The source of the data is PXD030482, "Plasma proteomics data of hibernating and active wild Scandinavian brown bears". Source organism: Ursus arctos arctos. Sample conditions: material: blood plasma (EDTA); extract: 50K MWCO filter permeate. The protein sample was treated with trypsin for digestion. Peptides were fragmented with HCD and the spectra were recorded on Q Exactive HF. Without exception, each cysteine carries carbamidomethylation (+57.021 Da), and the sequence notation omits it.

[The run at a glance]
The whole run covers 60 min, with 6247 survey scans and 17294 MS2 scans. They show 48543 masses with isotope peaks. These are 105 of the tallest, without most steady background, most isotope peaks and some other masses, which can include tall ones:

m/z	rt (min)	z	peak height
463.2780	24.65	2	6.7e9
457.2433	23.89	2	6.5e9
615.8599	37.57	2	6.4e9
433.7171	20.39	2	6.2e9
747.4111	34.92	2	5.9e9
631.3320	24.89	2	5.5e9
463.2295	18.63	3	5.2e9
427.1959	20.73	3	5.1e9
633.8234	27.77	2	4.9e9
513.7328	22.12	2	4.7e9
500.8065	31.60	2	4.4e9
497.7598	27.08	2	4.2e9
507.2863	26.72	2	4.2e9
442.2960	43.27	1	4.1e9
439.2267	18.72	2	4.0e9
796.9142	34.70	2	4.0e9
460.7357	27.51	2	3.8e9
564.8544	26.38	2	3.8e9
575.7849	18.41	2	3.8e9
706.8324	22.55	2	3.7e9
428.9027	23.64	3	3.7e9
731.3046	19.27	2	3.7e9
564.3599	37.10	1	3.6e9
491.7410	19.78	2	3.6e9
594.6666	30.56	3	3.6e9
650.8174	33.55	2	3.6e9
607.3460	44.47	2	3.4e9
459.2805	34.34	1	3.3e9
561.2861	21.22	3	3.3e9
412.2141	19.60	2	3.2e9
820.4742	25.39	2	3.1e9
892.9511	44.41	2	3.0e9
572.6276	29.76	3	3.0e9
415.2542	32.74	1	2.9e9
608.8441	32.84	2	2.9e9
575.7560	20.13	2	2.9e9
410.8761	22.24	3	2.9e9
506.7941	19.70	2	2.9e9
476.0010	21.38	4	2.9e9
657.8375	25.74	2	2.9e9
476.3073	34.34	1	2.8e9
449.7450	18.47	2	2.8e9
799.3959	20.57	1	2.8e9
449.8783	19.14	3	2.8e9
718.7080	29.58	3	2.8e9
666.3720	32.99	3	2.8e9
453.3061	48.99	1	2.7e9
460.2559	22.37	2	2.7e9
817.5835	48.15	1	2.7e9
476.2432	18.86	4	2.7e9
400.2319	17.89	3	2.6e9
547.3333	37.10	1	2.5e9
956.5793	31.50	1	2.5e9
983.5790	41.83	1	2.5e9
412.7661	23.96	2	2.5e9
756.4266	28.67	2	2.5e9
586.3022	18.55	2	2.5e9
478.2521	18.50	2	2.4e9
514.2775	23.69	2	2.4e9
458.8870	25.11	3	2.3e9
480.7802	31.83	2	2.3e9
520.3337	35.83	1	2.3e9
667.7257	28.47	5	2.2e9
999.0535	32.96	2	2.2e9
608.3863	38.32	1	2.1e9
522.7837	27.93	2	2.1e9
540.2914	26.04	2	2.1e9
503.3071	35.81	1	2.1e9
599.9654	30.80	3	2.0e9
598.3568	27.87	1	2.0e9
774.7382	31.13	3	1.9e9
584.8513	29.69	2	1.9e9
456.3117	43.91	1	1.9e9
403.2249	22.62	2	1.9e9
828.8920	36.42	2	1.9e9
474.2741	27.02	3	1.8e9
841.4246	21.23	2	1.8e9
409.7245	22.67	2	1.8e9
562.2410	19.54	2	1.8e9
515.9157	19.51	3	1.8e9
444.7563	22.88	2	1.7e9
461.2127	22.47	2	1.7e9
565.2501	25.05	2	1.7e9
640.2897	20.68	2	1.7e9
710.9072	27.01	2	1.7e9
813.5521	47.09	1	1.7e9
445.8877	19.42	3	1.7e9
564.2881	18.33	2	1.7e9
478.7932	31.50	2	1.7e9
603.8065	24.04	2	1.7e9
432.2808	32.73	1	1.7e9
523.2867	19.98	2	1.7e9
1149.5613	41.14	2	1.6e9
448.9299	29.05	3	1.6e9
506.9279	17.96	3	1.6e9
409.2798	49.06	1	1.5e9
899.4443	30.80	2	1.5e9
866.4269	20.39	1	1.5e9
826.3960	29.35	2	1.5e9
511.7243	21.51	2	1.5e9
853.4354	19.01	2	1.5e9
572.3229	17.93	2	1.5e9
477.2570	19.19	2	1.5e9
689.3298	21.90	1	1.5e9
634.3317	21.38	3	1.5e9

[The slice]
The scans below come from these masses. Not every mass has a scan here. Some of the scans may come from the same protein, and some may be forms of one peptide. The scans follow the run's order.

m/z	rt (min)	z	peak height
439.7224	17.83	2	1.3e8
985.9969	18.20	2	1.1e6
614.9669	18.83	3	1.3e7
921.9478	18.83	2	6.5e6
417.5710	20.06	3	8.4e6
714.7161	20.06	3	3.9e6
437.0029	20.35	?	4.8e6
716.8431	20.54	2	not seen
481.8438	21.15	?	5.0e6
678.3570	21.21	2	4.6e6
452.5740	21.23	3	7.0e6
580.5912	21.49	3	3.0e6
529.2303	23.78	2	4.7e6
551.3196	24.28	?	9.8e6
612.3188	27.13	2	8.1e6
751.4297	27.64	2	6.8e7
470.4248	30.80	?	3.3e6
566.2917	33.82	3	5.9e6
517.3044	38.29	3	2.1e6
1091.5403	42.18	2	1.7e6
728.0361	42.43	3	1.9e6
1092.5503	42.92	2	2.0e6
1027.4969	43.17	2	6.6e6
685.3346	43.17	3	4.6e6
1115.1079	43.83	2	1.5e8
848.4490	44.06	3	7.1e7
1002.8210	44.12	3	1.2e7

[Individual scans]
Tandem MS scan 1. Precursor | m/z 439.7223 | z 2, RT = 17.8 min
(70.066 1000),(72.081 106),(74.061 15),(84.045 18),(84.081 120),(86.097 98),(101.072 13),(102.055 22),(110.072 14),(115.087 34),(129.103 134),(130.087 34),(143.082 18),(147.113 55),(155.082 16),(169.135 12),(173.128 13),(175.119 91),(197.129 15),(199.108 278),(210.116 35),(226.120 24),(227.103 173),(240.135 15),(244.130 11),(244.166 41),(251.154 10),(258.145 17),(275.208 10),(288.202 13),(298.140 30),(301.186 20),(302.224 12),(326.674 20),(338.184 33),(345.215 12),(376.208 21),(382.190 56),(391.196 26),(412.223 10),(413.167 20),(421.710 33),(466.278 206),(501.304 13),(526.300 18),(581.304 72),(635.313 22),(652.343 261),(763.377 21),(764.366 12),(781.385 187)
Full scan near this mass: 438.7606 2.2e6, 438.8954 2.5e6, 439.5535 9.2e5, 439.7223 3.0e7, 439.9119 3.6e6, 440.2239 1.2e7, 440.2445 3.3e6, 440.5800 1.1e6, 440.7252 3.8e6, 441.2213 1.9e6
Match: unassigned

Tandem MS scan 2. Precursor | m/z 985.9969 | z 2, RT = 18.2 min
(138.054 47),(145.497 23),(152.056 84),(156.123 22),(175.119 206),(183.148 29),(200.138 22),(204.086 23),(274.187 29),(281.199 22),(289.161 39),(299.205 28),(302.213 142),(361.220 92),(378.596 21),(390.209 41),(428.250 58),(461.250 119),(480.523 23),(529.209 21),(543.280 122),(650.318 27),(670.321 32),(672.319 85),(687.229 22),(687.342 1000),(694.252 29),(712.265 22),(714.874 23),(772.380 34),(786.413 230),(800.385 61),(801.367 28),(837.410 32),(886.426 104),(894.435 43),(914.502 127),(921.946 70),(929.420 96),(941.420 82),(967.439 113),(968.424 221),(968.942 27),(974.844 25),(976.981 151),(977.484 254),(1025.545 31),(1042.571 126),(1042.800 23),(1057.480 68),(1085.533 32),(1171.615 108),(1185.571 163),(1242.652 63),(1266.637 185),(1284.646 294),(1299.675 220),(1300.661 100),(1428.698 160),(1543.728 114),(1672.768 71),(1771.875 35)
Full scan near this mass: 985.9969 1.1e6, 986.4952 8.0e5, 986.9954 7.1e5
Match: KAVEDEGAEQKVPEATNR
Chance of being right: 99%
Fragment assignments:
| m/z | ion |
|---|---|
| 175.12 | y1 |
| 200.14 | b2 |
| 281.20 | b3-H2O |
| 289.16 | y2 |
| 299.21 | b3 |
| 390.21 | y3 |
| 428.25 | b4 |
| 461.25 | y4 |
| 543.28 | b5 |
| 670.32 | y6-NH3 |
| 672.32 | b6 |
| 687.34 | y6 |
| 772.38 | y14 2+ |
| 786.41 | y7 |
| 800.39 | b8 |
| 886.43 | y16 2+ |
| 914.50 | y8 |
| 921.95 | y17 2+ |
| 929.42 | b9 |
| 976.98 | precursor-H2O 2+ |
| 977.48 | precursor-NH3 2+ |
| 1025.55 | y9-NH3 |
| 1042.57 | y9 |
| 1057.48 | b10 |
| 1171.62 | y10 |
| 1185.57 | b11 |
| 1242.65 | y11 |
| 1266.64 | b12-H2O |
| 1284.65 | b12 |
| 1299.68 | y12 |
| 1428.70 | y13 |
| 1543.73 | y14 |
| 1672.77 | y15 |
| 1771.88 | y16 |

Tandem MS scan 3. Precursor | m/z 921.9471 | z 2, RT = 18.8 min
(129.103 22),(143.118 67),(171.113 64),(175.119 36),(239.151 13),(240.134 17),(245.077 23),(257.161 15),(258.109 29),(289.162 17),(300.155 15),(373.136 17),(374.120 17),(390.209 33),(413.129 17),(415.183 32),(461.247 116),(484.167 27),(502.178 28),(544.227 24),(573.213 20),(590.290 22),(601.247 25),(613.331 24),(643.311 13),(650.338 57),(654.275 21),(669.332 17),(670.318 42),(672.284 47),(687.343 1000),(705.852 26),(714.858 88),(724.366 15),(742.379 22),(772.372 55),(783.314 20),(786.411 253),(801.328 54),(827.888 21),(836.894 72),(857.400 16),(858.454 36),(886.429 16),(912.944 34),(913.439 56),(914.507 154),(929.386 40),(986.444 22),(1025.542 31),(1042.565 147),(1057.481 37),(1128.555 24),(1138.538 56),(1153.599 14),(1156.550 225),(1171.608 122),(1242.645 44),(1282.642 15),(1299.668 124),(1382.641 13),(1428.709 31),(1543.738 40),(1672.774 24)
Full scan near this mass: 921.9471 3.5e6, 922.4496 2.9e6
Compared with scan 2, the neutral mass is about 128.10 Da lighter. The peaks in common include that scan's y10, y11, y12, y13, y14, y14 2+, y15 and y16 2+. Moved by the same mass: scan 2's b4 to 300.16 (b3 here), b5 to 415.18 (b4 here), b6 to 544.23 (b5 here), b8 to 672.28 (b7 here), b9 to 801.33 (b8 here).
Match: AVEDEGAEQKVPEATNR
Chance of being right: 99%
Fragment assignments:
| m/z | ion |
|---|---|
| 143.12 | a2 |
| 171.11 | b2 |
| 175.12 | y1 |
| 245.08 | ED internal |
| 257.16 | QK internal |
| 258.11 | EQ internal |
| 289.16 | y2 |
| 300.16 | b3 |
| 373.14 | DEGA internal |
| 374.12 | EDE internal |
| 390.21 | y3 |
| 415.18 | b4 |
| 461.25 | y4 |
| 544.23 | b5 |
| 590.29 | y5 |
| 601.25 | b6 |
| 650.34 | y12 2+ |
| 654.28 | b7-H2O |
| 669.33 | y6-H2O |
| 670.32 | y6-NH3 |
| 672.28 | b7 |
| 687.34 | y6 |
| 705.85 | y13-H2O 2+ |
| 714.86 | y13 2+ |
| 772.37 | y14 2+ |
| 783.31 | b8-H2O |
| 786.41 | y7 |
| 801.33 | b8 |
| 827.89 | y15-H2O 2+ |
| 836.89 | y15 2+ |
| 886.43 | y16 2+ |
| 912.94 | precursor-H2O 2+ |
| 913.44 | precursor-NH3 2+ |
| 914.51 | y8 |
| 929.39 | b9 |
| 1025.54 | y9-NH3 |
| 1042.57 | y9 |
| 1057.48 | b10 |
| 1128.56 | a11 |
| 1138.54 | b11-H2O |
| 1153.60 | y10-H2O |
| 1156.55 | b11 |
| 1171.61 | y10 |
| 1242.65 | y11 |
| 1282.64 | y12-NH3 |
| 1299.67 | y12 |
| 1382.64 | b13 |
| 1428.71 | y13 |
| 1543.74 | y14 |
| 1672.77 | y15 |

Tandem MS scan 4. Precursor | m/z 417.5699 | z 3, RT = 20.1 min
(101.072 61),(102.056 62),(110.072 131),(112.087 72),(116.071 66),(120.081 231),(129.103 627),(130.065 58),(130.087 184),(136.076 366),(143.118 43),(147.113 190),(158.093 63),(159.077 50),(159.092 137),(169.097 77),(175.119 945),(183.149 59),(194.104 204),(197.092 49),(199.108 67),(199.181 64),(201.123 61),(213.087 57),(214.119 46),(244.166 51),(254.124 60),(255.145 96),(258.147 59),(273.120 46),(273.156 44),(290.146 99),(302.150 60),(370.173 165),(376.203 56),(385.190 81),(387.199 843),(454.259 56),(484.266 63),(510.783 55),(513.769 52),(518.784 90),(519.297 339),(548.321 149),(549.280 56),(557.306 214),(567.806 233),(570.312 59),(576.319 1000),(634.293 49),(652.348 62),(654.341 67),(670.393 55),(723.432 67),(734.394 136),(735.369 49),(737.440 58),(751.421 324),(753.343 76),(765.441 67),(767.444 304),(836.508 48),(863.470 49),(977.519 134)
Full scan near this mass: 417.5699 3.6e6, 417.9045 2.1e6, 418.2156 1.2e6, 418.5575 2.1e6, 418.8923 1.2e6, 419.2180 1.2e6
Match: VNNRPLGIPDR
Chance of being right: 75%
Other contenders: something else 25%
Fragment assignments:
| m/z | ion |
|---|---|
| 112.09 | Imm-R-NH3 |
| 158.09 | y1-NH3 |
| 175.12 | y1 |
| 194.10 | y3 2+ |
| 197.09 | b2-NH3 |
| 213.09 | PD internal |
| 214.12 | b2 |
| 273.12 | y2-NH3 |
| 290.15 | y2 |
| 370.17 | y3-NH3 |
| 387.20 | y3 |
| 484.27 | b4 |
| 510.78 | y9-NH3 2+ |
| 519.30 | y9 2+ |
| 557.31 | y5 |
| 567.81 | y10-NH3 2+ |
| 576.32 | y10 2+ |
| 670.39 | y6 |
| 723.43 | a7 |
| 734.39 | b7-NH3 |
| 751.42 | b7 |
| 767.44 | y7 |

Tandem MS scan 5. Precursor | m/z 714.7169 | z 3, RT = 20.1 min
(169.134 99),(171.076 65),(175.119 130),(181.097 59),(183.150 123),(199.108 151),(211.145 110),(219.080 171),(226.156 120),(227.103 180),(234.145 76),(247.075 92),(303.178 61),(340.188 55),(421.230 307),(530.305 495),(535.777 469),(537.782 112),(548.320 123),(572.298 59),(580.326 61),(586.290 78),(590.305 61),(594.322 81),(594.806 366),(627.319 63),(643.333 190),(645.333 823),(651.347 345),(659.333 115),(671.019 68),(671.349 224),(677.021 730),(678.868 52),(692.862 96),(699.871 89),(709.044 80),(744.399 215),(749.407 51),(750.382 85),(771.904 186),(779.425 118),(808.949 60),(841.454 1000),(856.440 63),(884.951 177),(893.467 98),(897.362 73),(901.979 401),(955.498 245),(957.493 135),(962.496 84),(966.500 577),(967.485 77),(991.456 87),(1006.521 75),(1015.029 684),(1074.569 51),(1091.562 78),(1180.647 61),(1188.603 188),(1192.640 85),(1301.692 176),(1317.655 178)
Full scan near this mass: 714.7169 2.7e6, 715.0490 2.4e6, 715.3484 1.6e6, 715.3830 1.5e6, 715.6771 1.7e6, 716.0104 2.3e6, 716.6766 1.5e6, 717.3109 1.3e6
Match: none found

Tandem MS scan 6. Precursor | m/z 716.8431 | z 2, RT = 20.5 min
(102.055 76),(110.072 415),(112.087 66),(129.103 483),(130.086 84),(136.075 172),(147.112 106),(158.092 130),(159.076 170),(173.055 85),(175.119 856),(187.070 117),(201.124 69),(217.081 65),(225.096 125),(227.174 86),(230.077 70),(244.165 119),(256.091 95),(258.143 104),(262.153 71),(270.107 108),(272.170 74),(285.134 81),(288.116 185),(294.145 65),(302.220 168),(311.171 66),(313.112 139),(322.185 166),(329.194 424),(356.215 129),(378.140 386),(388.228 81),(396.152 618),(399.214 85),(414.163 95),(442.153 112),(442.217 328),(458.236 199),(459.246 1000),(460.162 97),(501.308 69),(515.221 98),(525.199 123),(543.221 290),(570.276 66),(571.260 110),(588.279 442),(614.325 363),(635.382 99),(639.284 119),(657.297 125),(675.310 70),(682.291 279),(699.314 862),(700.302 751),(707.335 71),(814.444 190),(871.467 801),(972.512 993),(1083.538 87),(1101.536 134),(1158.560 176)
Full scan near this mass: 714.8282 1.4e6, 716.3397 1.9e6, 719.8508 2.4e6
Match: GDTGETGVTGVEGPR isolated at M+1
Chance of being right: 99%
Fragment assignments:
| m/z | ion |
|---|---|
| 102.06 | Imm-E |
| 112.09 | Imm-R-NH3 |
| 158.09 | y1-NH3 |
| 173.06 | b2 |
| 175.12 | y1 |
| 256.09 | b3-H2O |
| 258.14 | TGV internal |
| 272.17 | y2 |
| 313.11 | b4-H2O |
| 329.19 | y3 |
| 399.21 | y8-NH3 2+ |
| 442.15 | b5-H2O |
| 458.24 | y4 |
| 460.16 | b5 |
| 614.33 | y6 |
| 707.34 | precursor-H2O 2+ |
| 814.44 | y8 |
| 871.47 | y9 |
| 972.51 | y10 |
| 1083.54 | y11-H2O |
| 1101.54 | y11 |
| 1158.56 | y12 |

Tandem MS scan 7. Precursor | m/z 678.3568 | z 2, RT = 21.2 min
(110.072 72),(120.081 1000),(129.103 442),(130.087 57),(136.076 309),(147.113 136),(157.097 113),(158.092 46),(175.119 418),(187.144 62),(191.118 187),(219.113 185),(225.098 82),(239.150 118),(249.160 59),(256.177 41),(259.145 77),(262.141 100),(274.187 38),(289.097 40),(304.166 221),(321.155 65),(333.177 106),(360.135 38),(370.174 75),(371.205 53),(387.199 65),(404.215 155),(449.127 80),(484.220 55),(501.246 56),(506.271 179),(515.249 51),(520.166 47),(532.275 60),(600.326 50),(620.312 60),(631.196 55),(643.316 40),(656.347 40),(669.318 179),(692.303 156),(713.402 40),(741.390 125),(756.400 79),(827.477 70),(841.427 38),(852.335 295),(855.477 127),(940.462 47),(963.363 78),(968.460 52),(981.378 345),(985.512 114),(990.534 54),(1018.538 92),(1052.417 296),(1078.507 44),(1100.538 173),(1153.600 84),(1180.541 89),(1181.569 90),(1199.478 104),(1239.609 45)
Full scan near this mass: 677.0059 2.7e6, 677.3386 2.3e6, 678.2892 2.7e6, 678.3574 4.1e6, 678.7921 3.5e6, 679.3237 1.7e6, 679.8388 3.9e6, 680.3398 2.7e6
Match: VRDGNTLVYYR
Chance of being right: 99%
Fragment assignments:
| m/z | ion |
|---|---|
| 136.08 | Imm-Y |
| 158.09 | y1-NH3 |
| 175.12 | y1 |
| 239.15 | b2-NH3 |
| 256.18 | b2 |
| 321.16 | y2-NH3 |
| 371.21 | b3 |
| 484.22 | y3-NH3 |
| 501.25 | y3 |
| 620.31 | y10-NH3 2+ |
| 643.32 | b6 |
| 713.40 | y5 |
| 756.40 | b7 |
| 827.48 | a8 |
| 855.48 | b8 |
| 985.51 | y8 |
| 990.53 | a9 |
| 1018.54 | b9 |
| 1100.54 | y9 |
| 1239.61 | y10-NH3 |
Probable co-eluting peptide: GVFAECCQAADK, 2+, precursor 678.29. Ions: y1 147.11, b2 157.10, y2 262.14, b3 304.17, y3 333.18, y4 404.22, y5 532.28, y6 692.30, y7 852.34, y8 981.38, y9 1052.42, y10 1199.48

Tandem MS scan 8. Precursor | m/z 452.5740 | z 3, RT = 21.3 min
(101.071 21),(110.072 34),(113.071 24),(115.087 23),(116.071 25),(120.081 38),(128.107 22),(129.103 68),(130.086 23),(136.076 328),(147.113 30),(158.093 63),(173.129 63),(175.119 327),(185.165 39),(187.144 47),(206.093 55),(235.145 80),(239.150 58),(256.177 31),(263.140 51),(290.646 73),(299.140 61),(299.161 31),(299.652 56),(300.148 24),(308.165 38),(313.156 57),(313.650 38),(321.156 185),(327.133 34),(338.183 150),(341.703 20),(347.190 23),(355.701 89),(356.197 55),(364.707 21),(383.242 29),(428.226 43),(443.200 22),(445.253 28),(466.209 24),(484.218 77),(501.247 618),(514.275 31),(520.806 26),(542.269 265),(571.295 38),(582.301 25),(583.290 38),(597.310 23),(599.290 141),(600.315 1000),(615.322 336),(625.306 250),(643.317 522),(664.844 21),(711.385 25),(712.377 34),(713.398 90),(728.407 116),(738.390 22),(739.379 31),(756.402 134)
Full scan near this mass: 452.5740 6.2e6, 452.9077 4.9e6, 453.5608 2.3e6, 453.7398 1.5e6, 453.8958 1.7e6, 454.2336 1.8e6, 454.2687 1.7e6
Same neutral mass as scan 7, in a different charge state and at about the same time. Recurring here: scan 7's b2, b6, b7, y1, y3 and y5.
Match: VRDGNTLVYYR
Chance of being right: 99%
Fragment assignments:
| m/z | ion |
|---|---|
| 136.08 | Imm-Y |
| 158.09 | y1-NH3 |
| 175.12 | y1 |
| 235.15 | VY-CO internal |
| 239.15 | b2-NH3 |
| 256.18 | b2 |
| 263.14 | VY internal |
| 299.14 | YY-CO internal |
| 313.16 | b6-H2O 2+ |
| 313.65 | b6-NH3 2+ |
| 321.16 | y2-NH3 |
| 327.13 | YY internal |
| 338.18 | y2 |
| 428.23 | b4 |
| 443.20 | RDGN internal |
| 484.22 | y3-NH3 |
| 501.25 | y3 |
| 514.28 | a5 |
| 542.27 | b5 |
| 582.30 | b10-H2O 2+ |
| 583.29 | y4-NH3 |
| 600.32 | y4 |
| 615.32 | a6 |
| 625.31 | b6-H2O |
| 643.32 | b6 |
| 713.40 | y5 |
| 728.41 | a7 |
| 738.39 | b7-H2O |
| 739.38 | b7-NH3 |
| 756.40 | b7 |

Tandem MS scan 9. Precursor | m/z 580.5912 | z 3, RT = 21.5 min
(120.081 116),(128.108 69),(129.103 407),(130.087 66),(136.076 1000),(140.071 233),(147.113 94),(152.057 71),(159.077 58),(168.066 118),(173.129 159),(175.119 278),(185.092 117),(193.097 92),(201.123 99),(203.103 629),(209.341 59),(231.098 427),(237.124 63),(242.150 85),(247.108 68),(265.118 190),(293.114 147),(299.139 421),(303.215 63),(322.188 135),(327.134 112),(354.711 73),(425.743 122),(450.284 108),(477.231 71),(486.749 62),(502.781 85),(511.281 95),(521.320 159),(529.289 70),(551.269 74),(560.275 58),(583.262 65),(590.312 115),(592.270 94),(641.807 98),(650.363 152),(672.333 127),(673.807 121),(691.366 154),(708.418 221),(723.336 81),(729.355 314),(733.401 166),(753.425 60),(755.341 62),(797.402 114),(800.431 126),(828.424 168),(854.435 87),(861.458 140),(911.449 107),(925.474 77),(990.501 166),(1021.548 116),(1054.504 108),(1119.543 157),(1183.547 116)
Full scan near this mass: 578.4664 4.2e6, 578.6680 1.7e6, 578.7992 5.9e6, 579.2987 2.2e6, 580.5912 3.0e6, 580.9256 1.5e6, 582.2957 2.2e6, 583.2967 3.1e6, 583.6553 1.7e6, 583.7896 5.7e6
Match: TEYYEEQM(+15.99)EAFKR
Chance of being right: 99%
Fragment assignments:
| m/z | ion |
|---|---|
| 120.08 | Imm-F |
| 136.08 | Imm-Y |
| 175.12 | y1 |
| 203.10 | a2 |
| 231.10 | b2 |
| 303.22 | y2 |
| 450.28 | y3 |
| 521.32 | y4 |
| 560.28 | y9-CH4SO 2+ |
| 592.27 | y9 2+ |
| 641.81 | y10-CH4SO 2+ |
| 650.36 | y5 |
| 673.81 | y10 2+ |
| 723.34 | y11-CH4SO 2+ |
| 733.40 | y6-CH4SO |
| 755.34 | y11 2+ |
| 797.40 | y6 |
| 861.46 | y7-CH4SO |
| 990.50 | y8-CH4SO |
| 1054.50 | y8 |
| 1119.54 | y9-CH4SO |
| 1183.55 | y9 |

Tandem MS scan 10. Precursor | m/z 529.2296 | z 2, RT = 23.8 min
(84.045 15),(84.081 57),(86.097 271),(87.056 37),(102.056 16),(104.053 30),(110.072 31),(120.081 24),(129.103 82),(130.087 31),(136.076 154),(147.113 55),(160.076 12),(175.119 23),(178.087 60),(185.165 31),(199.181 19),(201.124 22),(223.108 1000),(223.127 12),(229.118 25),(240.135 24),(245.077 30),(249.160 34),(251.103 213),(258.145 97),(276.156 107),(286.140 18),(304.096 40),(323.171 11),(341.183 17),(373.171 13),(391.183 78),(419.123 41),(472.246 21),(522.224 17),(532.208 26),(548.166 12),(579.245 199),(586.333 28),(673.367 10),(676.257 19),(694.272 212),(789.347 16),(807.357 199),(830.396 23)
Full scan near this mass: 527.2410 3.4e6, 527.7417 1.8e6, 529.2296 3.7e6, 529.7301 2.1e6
Match: SYLN(+0.98)GMDEK
Chance of being right: 99%
Fragment assignments:
| m/z | ion |
|---|---|
| 84.05 | Imm-E-H2O |
| 84.08 | Imm-K-NH3 |
| 86.10 | Imm-L/I |
| 102.06 | Imm-E |
| 104.05 | Imm-M |
| 129.10 | y1-H2O |
| 130.09 | y1-NH3 |
| 136.08 | Imm-Y |
| 147.11 | y1 |
| 201.12 | LN(+0.98)-CO internal |
| 223.11 | a2 |
| 229.12 | LN(+0.98) internal |
| 245.08 | DE internal |
| 251.10 | b2 |
| 258.15 | y2-H2O |
| 276.16 | y2 |
| 286.14 | LN(+0.98)G internal |
| 304.10 | N(+0.98)GM internal |
| 373.17 | y3-H2O |
| 391.18 | y3 |
| 419.12 | N(+0.98)GMD internal |
| 522.22 | y4 |
| 579.25 | y5 |
| 676.26 | y6-H2O |
| 694.27 | y6 |
| 789.35 | y7-H2O |
| 807.36 | y7 |

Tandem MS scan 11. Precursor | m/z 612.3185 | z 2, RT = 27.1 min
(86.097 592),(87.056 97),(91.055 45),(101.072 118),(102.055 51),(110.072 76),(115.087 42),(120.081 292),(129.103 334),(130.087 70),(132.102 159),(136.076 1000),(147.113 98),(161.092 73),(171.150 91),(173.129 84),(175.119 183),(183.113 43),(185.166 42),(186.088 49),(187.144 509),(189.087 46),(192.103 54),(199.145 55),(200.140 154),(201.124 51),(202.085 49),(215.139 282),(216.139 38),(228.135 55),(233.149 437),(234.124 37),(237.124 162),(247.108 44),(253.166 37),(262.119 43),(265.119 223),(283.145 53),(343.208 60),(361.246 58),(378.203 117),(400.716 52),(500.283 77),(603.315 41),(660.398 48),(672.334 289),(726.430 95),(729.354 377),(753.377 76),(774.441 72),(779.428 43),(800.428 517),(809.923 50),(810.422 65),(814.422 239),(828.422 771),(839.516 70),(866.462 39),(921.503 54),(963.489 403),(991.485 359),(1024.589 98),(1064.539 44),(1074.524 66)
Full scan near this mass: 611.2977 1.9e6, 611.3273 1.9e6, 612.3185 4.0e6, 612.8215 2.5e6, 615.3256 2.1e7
Match: TSNFNADITLK
Chance of being right: 90%
Fragment assignments:
| m/z | ion |
|---|---|
| 86.10 | Imm-L/I |
| 87.06 | Imm-N |
| 120.08 | Imm-F |
| 129.10 | y1-H2O |
| 130.09 | y1-NH3 |
| 147.11 | y1 |
| 161.09 | a2 |
| 189.09 | b2 |
| 361.25 | y3 |
| 603.32 | precursor-H2O 2+ |
| 660.40 | y6 |
| 774.44 | y7 |
| 921.50 | y8 |

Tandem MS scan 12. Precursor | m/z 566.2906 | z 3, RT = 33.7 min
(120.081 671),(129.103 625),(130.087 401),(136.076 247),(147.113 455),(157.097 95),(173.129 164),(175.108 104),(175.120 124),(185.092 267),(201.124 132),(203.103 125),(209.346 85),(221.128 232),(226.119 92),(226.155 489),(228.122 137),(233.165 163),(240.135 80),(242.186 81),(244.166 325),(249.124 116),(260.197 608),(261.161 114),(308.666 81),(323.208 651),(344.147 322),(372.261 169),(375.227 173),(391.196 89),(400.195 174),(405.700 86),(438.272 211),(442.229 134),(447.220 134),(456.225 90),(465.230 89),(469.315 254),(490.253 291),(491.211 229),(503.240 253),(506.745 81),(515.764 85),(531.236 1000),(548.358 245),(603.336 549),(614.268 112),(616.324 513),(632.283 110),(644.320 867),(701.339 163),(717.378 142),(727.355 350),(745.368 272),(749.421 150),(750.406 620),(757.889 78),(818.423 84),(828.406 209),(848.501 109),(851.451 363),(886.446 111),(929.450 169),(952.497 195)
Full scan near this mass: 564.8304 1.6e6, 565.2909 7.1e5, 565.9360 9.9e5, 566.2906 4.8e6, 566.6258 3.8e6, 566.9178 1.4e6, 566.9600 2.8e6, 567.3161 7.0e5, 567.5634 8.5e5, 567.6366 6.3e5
Match: GRDAMLTTTFLDDIK
Chance of being right: 99%
Fragment assignments:
| m/z | ion |
|---|---|
| 120.08 | Imm-F |
| 129.10 | y1-H2O |
| 130.09 | y1-NH3 |
| 147.11 | y1 |
| 175.11 | TT-CO internal |
| 185.09 | TT-H2O internal |
| 203.10 | TT internal |
| 221.13 | TF-CO internal |
| 233.17 | FL-CO internal |
| 242.19 | y2-H2O |
| 249.12 | TF internal |
| 260.20 | y2 |
| 261.16 | FL internal |
| 344.15 | LDD internal |
| 375.23 | y3 |
| 400.20 | b4 |
| 465.23 | b9-H2O 2+ |
| 490.25 | y4 |
| 491.21 | FLDD internal |
| 503.24 | a5 |
| 531.24 | b5 |
| 603.34 | y5 |
| 616.32 | a6 |
| 644.32 | b6 |
| 727.36 | b7-H2O |
| 745.37 | b7 |
| 750.41 | y6 |
| 828.41 | b8-H2O |
| 851.45 | y7 |
| 929.45 | b9-H2O |
| 952.50 | y8 |

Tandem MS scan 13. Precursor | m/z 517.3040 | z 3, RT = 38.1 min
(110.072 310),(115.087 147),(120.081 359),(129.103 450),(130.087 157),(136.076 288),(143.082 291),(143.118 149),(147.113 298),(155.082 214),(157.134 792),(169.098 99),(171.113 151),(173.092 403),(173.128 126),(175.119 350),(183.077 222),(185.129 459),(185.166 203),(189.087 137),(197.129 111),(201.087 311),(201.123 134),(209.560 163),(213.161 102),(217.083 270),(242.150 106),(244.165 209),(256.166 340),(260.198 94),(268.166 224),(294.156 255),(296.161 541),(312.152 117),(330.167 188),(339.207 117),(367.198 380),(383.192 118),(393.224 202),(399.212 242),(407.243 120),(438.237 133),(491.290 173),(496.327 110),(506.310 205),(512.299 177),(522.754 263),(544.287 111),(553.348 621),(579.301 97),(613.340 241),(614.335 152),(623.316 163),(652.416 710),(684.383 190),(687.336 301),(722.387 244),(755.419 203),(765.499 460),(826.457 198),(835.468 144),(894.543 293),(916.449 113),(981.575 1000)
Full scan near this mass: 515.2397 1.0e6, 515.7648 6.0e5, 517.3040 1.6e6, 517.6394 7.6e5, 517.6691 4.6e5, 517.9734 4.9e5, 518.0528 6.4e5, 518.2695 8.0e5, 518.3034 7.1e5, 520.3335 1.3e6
Match: EALAAISEIVGHVIK
Chance of being right: 99%
Fragment assignments:
| m/z | ion |
|---|---|
| 110.07 | Imm-H |
| 129.10 | y1-H2O |
| 130.09 | y1-NH3 |
| 147.11 | y1 |
| 173.09 | a2 |
| 183.08 | b2-H2O |
| 201.09 | b2 |
| 256.17 | ALA internal |
| 260.20 | y2 |
| 294.16 | VGH internal |
| 296.16 | b3-H2O |
| 330.17 | ISE internal |
| 367.20 | b4-H2O |
| 393.22 | VGHV internal |
| 407.24 | IVGH internal |
| 438.24 | b5-H2O |
| 491.29 | y9 2+ |
| 496.33 | y4 |
| 553.35 | y5 |
| 652.42 | y6 |
| 765.50 | y7 |
| 894.54 | y8 |
| 981.58 | y9 |

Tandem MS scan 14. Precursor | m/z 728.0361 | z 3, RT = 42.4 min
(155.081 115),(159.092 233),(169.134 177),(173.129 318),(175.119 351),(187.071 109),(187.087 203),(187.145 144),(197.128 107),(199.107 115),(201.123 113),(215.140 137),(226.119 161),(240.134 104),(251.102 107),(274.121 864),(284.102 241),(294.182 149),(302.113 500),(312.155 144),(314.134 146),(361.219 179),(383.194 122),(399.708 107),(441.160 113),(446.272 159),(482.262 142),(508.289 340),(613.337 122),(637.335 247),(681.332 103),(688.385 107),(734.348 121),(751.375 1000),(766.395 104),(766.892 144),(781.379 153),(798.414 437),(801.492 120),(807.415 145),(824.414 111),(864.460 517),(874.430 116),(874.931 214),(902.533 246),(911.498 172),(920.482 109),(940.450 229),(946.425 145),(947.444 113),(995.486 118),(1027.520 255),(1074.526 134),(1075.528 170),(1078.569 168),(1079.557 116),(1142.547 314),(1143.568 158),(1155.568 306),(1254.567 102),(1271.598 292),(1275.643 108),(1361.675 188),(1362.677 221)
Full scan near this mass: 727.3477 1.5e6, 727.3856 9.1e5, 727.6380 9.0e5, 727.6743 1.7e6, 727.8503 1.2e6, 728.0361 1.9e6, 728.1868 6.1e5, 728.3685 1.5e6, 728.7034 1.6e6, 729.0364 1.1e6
Match: KQNLENALEDYLNEFSVR
Chance of being right: 90%
Fragment assignments:
| m/z | ion |
|---|---|
| 175.12 | y1 |
| 240.13 | b2-NH3 |
| 361.22 | y3 |
| 399.71 | b7 2+ |
| 508.29 | y4 |
| 613.34 | b5 |
| 637.34 | y5 |
| 734.35 | y6-NH3 |
| 751.38 | y6 |
| 781.38 | b7-NH3 |
| 798.41 | b7 |
| 864.46 | y7 |
| 911.50 | b8 |
| 995.49 | b17-H2O 2+ |
| 1027.52 | y8 |
| 1142.55 | y9 |
| 1155.57 | b10 |
| 1254.57 | y10-NH3 |
| 1271.60 | y10 |

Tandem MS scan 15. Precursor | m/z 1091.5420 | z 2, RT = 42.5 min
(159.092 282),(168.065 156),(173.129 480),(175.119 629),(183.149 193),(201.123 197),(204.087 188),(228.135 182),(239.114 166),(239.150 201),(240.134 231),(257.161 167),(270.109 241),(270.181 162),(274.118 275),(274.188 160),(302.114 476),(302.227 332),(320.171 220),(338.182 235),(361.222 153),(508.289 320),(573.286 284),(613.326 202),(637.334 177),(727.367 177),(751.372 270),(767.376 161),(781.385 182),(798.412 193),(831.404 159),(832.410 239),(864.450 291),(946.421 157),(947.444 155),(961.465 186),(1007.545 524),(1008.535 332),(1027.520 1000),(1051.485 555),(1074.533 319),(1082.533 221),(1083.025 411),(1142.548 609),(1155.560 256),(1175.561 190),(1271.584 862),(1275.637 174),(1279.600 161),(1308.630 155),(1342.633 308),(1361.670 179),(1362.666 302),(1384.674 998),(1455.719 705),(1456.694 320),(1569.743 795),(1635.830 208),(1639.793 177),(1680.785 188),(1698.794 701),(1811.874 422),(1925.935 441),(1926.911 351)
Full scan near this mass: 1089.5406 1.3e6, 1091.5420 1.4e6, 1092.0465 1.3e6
The same neutral mass as scan 14, at another charge and at about the same time. Shared peaks include that scan's y3, y4, y5, y6, y7, y8, y9 and y10.
Match: KQNLENALEDYLNEFSVR
Chance of being right: 99%
Fragment assignments:
| m/z | ion |
|---|---|
| 175.12 | y1 |
| 228.14 | NL internal |
| 239.15 | b2-H2O |
| 240.13 | b2-NH3 |
| 257.16 | b2 |
| 274.19 | y2 |
| 361.22 | y3 |
| 508.29 | y4 |
| 613.33 | b5 |
| 637.33 | y5 |
| 727.37 | b6 |
| 751.37 | y6 |
| 781.39 | b7-NH3 |
| 798.41 | b7 |
| 864.45 | y7 |
| 946.42 | b16-NH3 2+ |
| 1027.52 | y8 |
| 1082.53 | precursor-H2O 2+ |
| 1083.03 | precursor-NH3 2+ |
| 1142.55 | y9 |
| 1155.56 | b10 |
| 1271.58 | y10 |
| 1384.67 | y11 |
| 1455.72 | y12 |
| 1569.74 | y13 |
| 1680.79 | y14-H2O |
| 1698.79 | y14 |
| 1811.87 | y15 |
| 1925.94 | y16 |

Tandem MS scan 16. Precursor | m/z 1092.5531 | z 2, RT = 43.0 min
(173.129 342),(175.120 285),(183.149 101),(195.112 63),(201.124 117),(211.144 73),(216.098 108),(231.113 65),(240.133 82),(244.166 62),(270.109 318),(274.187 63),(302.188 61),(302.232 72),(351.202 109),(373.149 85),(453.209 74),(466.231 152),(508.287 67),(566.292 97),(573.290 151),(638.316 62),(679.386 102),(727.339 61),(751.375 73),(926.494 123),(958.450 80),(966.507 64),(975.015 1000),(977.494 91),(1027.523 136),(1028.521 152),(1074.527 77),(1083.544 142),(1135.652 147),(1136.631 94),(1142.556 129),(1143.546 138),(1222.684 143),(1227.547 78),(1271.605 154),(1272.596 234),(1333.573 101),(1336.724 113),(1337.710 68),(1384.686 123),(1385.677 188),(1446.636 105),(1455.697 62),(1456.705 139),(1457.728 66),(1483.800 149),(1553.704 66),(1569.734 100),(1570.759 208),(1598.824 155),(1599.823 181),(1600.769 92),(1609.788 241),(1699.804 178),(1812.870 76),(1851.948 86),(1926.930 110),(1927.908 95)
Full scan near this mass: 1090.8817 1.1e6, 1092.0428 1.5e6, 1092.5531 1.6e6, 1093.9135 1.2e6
Match: KQNLEN(+0.98)ALEDYLNEFSVR isolated at M+1
Chance of being right: 45%
Other contenders: KQNLENALEDYLNEFSVR isolated at M+2 40%
Fragment assignments, taking the likeliest candidate:
| m/z | ion |
|---|---|
| 175.12 | y1 |
| 240.13 | b2-NH3 |
| 274.19 | y2 |
| 508.29 | y4 |
| 751.38 | y6 |
| 1027.52 | y8 |
| 1028.52 | y8 iso1 |
| 1142.56 | y9 |
| 1271.61 | y10 |
| 1384.69 | y11 |
| 1455.70 | y12 |
| 1456.71 | y12 iso1 |
| 1553.70 | y13-NH3 |
| 1570.76 | y13 |
| 1699.80 | y14 |
| 1812.87 | y15 |
| 1926.93 | y16 |

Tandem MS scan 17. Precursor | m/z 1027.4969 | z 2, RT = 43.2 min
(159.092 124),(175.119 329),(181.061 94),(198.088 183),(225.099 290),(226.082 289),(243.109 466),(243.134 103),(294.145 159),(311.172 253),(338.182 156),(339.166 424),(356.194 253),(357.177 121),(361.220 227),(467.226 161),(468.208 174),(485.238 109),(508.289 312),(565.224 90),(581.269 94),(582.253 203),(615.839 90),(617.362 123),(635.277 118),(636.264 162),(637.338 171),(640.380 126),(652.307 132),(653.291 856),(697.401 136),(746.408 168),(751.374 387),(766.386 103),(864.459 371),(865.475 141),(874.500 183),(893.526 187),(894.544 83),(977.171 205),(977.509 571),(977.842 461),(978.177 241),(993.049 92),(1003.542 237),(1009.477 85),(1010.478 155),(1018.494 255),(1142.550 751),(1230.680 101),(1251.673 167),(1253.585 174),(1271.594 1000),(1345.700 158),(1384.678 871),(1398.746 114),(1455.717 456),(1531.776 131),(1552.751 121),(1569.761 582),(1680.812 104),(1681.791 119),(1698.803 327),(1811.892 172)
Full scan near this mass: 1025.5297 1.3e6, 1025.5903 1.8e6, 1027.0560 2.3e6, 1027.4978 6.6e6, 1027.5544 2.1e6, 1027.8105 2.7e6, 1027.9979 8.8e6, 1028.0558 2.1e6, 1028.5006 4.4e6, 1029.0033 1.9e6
Compared with scan 15, the neutral mass is about 128.09 Da lighter. The peaks in common include that scan's y7, y9, y10, y11, y12, y13, y14 and y15. Shifted by that mass: scan 15's b5 to 485.24 (b4 here).
Match: QNLENALEDYLNEFSVR
Chance of being right: 99%
Fragment assignments:
| m/z | ion |
|---|---|
| 175.12 | y1 |
| 225.10 | b2-H2O |
| 226.08 | b2-NH3 |
| 243.11 | b2 |
| 243.13 | LE internal |
| 338.18 | b3-H2O |
| 339.17 | b3-NH3 |
| 356.19 | b3 |
| 357.18 | NLE internal |
| 361.22 | y3 |
| 467.23 | b4-H2O |
| 468.21 | b4-NH3 |
| 485.24 | b4 |
| 508.29 | y4 |
| 581.27 | b5-H2O |
| 582.25 | b5-NH3 |
| 637.34 | y5 |
| 652.31 | b6-H2O |
| 653.29 | b6-NH3 |
| 751.37 | y6 |
| 864.46 | y7 |
| 1018.49 | precursor-H2O 2+ |
| 1142.55 | y9 |
| 1253.59 | y10-H2O |
| 1271.59 | y10 |
| 1384.68 | y11 |
| 1455.72 | y12 |
| 1569.76 | y13 |
| 1698.80 | y14 |
| 1811.89 | y15 |

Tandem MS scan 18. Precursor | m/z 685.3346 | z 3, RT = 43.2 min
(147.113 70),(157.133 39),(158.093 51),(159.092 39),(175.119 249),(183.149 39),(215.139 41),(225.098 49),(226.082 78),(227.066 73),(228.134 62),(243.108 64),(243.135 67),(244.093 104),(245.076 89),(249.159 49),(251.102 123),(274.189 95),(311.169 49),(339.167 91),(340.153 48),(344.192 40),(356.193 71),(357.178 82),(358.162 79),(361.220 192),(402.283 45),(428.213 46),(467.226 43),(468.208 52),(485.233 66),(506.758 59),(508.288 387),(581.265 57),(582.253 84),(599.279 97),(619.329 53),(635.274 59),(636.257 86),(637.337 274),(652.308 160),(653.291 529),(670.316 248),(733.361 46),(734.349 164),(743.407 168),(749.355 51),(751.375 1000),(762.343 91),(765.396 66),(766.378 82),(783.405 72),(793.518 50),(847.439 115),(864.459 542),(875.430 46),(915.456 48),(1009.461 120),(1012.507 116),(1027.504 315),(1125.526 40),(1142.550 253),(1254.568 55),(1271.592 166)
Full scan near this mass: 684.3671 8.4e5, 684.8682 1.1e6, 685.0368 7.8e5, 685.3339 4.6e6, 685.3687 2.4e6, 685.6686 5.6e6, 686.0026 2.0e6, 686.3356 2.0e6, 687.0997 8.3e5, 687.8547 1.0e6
Same neutral mass as scan 17, at another charge and at about the same time. Shared peaks include scan 17's y1, y3, y4, y5, y6, y7, y9 and y10.
Match: QNLENALEDYLNEFSVR
Chance of being right: 99%
Fragment assignments:
| m/z | ion |
|---|---|
| 158.09 | y1-NH3 |
| 175.12 | y1 |
| 215.14 | LE-CO internal |
| 225.10 | b2-H2O |
| 226.08 | b2-NH3 |
| 227.07 | ED-H2O internal |
| 228.13 | NL internal |
| 243.11 | b2 |
| 243.14 | LE internal |
| 244.09 | EN internal |
| 245.08 | ED internal |
| 274.19 | y2 |
| 339.17 | b3-NH3 |
| 340.15 | LED-H2O internal |
| 344.19 | y3-NH3 |
| 356.19 | b3 |
| 357.18 | NLE internal |
| 358.16 | LED internal |
| 361.22 | y3 |
| 428.21 | LENA internal |
| 467.23 | b4-H2O |
| 468.21 | b4-NH3 |
| 485.23 | b4 |
| 508.29 | y4 |
| 581.27 | b5-H2O |
| 582.25 | b5-NH3 |
| 599.28 | b5 |
| 637.34 | y5 |
| 652.31 | b6-H2O |
| 653.29 | b6-NH3 |
| 670.32 | b6 |
| 733.36 | y6-H2O |
| 734.35 | y6-NH3 |
| 751.38 | y6 |
| 765.40 | b7-H2O |
| 766.38 | b7-NH3 |
| 783.41 | b7 |
| 847.44 | y7-NH3 |
| 864.46 | y7 |
| 1009.46 | b9-H2O |
| 1125.53 | y9-NH3 |
| 1142.55 | y9 |
| 1254.57 | y10-NH3 |
| 1271.59 | y10 |

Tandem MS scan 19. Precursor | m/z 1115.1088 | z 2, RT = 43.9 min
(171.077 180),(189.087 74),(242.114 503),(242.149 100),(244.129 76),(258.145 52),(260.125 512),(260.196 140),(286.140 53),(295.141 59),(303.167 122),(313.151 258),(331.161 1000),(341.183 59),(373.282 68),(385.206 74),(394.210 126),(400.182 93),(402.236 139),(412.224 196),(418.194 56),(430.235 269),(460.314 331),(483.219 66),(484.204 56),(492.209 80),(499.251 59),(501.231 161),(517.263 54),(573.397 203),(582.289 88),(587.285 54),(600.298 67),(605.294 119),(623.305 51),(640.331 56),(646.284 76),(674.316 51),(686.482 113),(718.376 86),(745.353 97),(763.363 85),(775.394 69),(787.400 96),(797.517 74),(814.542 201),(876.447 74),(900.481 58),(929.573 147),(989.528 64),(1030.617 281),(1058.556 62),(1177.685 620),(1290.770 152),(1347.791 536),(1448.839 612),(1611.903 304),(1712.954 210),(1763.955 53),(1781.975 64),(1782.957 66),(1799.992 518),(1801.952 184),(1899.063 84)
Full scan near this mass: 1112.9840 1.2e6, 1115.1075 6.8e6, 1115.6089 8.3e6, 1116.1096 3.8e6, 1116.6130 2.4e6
Match: STAAVSTYTGIFTDQLLSILK
Chance of being right: 99%
Fragment assignments:
| m/z | ion |
|---|---|
| 171.08 | b2-H2O |
| 189.09 | b2 |
| 242.11 | b3-H2O |
| 242.15 | QL internal |
| 244.13 | TAA internal |
| 258.15 | AVS internal |
| 260.13 | b3 |
| 260.20 | y2 |
| 303.17 | a4 |
| 313.15 | b4-H2O |
| 331.16 | b4 |
| 373.28 | y3 |
| 402.24 | a5 |
| 412.22 | b5-H2O |
| 430.24 | b5 |
| 460.31 | y4 |
| 492.21 | FTDQ internal |
| 499.25 | b6-H2O |
| 517.26 | b6 |
| 573.40 | y5 |
| 600.30 | b7-H2O |
| 686.48 | y6 |
| 763.36 | b8-H2O |
| 797.52 | y7-NH3 |
| 814.54 | y7 |
| 929.57 | y8 |
| 1030.62 | y9 |
| 1177.69 | y10 |
| 1290.77 | y11 |
| 1347.79 | y12 |
| 1448.84 | y13 |
| 1611.90 | y14 |
| 1712.95 | y15 |
| 1781.98 | y16-H2O |
| 1782.96 | y16-NH3 |
| 1799.99 | y16 |
| 1899.06 | y17 |

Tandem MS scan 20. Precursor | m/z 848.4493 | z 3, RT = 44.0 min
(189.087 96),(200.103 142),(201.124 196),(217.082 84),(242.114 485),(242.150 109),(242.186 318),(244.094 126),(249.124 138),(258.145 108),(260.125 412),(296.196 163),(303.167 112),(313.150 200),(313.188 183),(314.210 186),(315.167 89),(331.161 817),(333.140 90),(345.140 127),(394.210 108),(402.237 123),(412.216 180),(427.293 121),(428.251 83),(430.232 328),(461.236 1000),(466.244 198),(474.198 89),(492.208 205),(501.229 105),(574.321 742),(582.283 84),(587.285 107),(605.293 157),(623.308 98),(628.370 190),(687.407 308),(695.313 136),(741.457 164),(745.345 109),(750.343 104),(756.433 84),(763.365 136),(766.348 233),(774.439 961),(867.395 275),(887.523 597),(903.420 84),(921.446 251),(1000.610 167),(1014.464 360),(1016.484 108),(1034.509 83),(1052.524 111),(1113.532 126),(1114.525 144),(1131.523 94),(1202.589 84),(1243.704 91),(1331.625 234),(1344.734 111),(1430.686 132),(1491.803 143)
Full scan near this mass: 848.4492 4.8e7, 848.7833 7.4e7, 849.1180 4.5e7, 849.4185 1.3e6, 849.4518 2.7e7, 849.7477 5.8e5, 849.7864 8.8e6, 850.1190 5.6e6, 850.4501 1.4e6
Compared with scan 19, the neutral mass is about 314.12 Da heavier. The peaks in common include scan 19's b2, b3, b4 and b5. Moved by the same mass: that scan's y2 to 574.32 (y5 here), y3 to 687.41 (y6 here), y4 to 774.44 (y7 here), y5 to 887.52 (y8 here), y6 to 1000.61 (y9 here).
Match: STAAVSTYTGIFTDQLLSILKGEQ
Chance of being right: 99%
Fragment assignments:
| m/z | ion |
|---|---|
| 189.09 | b2 |
| 217.08 | TD internal |
| 242.11 | b3-H2O |
| 242.15 | QL internal |
| 242.19 | LK internal |
| 244.09 | DQ internal |
| 249.12 | FT internal |
| 260.13 | b3 |
| 296.20 | LLS-H2O internal |
| 303.17 | a4 |
| 313.15 | b4-H2O |
| 314.21 | LLS internal |
| 315.17 | KGE internal |
| 331.16 | b4 |
| 333.14 | y3 |
| 345.14 | TDQ internal |
| 402.24 | a5 |
| 412.22 | b5-H2O |
| 427.29 | LLSI internal |
| 428.25 | LKGE internal |
| 430.23 | b5 |
| 461.24 | y4 |
| 492.21 | FTDQ internal |
| 574.32 | y5 |
| 687.41 | y6 |
| 756.43 | y7-H2O |
| 763.37 | b8-H2O |
| 774.44 | y7 |
| 887.52 | y8 |
| 921.45 | b10-H2O |
| 1000.61 | y9 |
| 1034.51 | b11-H2O |
| 1052.52 | b11 |
| 1243.70 | y11 |
| 1344.73 | y12 |
| 1491.80 | y13 |
Probable co-eluting peptide: SLGISPFHEYAEVVFTANDSGFR, 3+, precursor 848.41. Ions: b2 201.12, b3 258.15, y4 466.24, y6 695.31, y7 766.35, y8 867.40, y9 1014.46, y10 1113.53, b11 1202.59, b12 1331.63

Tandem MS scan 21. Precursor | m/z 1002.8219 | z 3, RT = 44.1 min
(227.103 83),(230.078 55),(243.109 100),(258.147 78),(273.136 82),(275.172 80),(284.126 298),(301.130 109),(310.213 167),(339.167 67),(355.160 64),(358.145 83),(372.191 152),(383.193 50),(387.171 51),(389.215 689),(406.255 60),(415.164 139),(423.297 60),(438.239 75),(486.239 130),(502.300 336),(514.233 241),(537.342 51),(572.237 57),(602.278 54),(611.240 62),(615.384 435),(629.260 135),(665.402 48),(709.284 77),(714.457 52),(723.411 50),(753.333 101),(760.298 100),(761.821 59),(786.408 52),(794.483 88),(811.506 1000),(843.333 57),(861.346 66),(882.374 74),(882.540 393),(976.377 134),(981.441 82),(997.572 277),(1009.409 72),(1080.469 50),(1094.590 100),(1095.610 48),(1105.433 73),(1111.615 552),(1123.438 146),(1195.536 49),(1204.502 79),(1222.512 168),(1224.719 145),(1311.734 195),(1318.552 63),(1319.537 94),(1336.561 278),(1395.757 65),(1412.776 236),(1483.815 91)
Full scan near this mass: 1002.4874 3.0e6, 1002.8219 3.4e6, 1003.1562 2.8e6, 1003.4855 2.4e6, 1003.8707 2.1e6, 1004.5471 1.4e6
Match: GPEMVDMTDFVNWATSLNDAPVLINQK isolated at M+1
Chance of being right: 99%
Fragment assignments:
| m/z | ion |
|---|---|
| 227.10 | PE internal |
| 230.08 | ND internal |
| 243.11 | NQ internal |
| 258.15 | y2-NH3 |
| 273.14 | NW-CO internal |
| 275.17 | y2 |
| 284.13 | b3 |
| 301.13 | NW internal |
| 310.21 | PVL internal |
| 358.15 | PEM internal |
| 372.19 | y3-NH3 |
| 383.19 | DAPV internal |
| 387.17 | a4 |
| 389.22 | y3 |
| 406.26 | y7 2+ |
| 415.16 | b4 |
| 423.30 | PVLI internal |
| 486.24 | a5 |
| 502.30 | y4 |
| 514.23 | b5 |
| 537.34 | PVLIN internal |
| 572.24 | PEMVD internal |
| 615.38 | y5 |
| 629.26 | b6 |
| 665.40 | PVLINQ internal |
| 714.46 | y6 |
| 760.30 | b7 |
| 794.48 | y7-NH3 |
| 811.51 | y7 |
| 843.33 | b8-H2O |
| 861.35 | b8 |
| 882.54 | y8 |
| 976.38 | b9 |
| 997.57 | y9 |
| 1094.59 | y10-NH3 |
| 1105.43 | b10-H2O |
| 1111.62 | y10 |
| 1123.44 | b10 |
| 1204.50 | b11-H2O |
| 1222.51 | b11 |
| 1311.73 | y12 |
| 1318.55 | b12-H2O |
| 1319.54 | b12-NH3 |
| 1336.56 | b12 |
| 1395.76 | y13-NH3 |
| 1412.78 | y13 |
| 1483.82 | y14 |

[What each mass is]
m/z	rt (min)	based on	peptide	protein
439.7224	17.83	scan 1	unknown	-
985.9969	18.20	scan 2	KAVEDEGAEQKVPEATNR	SERPINC1
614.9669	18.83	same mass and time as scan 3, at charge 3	AVEDEGAEQKVPEATNR	SERPINC1
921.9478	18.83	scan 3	AVEDEGAEQKVPEATNR	SERPINC1
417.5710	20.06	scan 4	VNNRPLGIPDR (uncertain)	-
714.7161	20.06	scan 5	unknown	-
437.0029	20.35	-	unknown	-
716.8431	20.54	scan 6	GDTGETGVTGVEGPR isolated at M+1	Adiponectin (B5U1S1)
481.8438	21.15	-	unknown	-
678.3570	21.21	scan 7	VRDGNTLVYYR	Complement component C9 (A0A384C7Q7)
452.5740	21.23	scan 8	VRDGNTLVYYR	Complement component C9 (A0A384C7Q7)
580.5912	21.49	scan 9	TEYYEEQM(+15.99)EAFKR	Complement component C9 (A0A384C7Q7)
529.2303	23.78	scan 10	SYLN(+0.98)GMDEK	APOC2
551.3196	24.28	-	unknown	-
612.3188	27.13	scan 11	TSNFNADITLK	Complement component C9 (A0A384C7Q7)
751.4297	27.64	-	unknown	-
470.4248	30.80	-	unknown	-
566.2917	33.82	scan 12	GRDAMLTTTFLDDIK	Complement component C9 (A0A384C7Q7)
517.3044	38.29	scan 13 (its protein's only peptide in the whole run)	EALAAISEIVGHVIK	CPB2 (rests on one peptide)
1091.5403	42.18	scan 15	KQNLENALEDYLNEFSVR	Complement component C9 (A0A384C7Q7)
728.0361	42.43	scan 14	KQNLENALEDYLNEFSVR	Complement component C9 (A0A384C7Q7)
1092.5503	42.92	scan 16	KQNLEN(+0.98)ALEDYLNEFSVR isolated at M+1 (uncertain)	Complement component C9 (A0A384C7Q7)
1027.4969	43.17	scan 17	QNLENALEDYLNEFSVR	Complement component C9 (A0A384C7Q7)
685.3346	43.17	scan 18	QNLENALEDYLNEFSVR	Complement component C9 (A0A384C7Q7)
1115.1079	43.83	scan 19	STAAVSTYTGIFTDQLLSILK	APOC2
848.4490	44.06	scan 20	STAAVSTYTGIFTDQLLSILKGEQ	APOC2
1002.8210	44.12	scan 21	GPEMVDMTDFVNWATSLNDAPVLINQK isolated at M+1	Complement component C9 (A0A384C7Q7)

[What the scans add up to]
- Scans 2 and 3: 2 peptides of Antithrombin-III (SERPINC1, A0A452RZB4, Ursus americanus). These scans cover residues 62-79 of its 465 residues.
- Scans 7, 8, 9, 11, 12, 14, 15, 16, 17, 18 and 21: 7 peptides of Complement component C9 (C9, A0A384C7Q7, Ursus maritimus). These scans cover residues 184-194, 214-226, 232-242, 314-328, 450-476 and 495-512 of its 570 residues.
- Scans 10, 19 and 20: 3 peptides of Apolipoprotein C-II (APOC2, A0A452QJS6, Ursus americanus). These scans cover residues 61-69 and 77-100 of its 100 residues.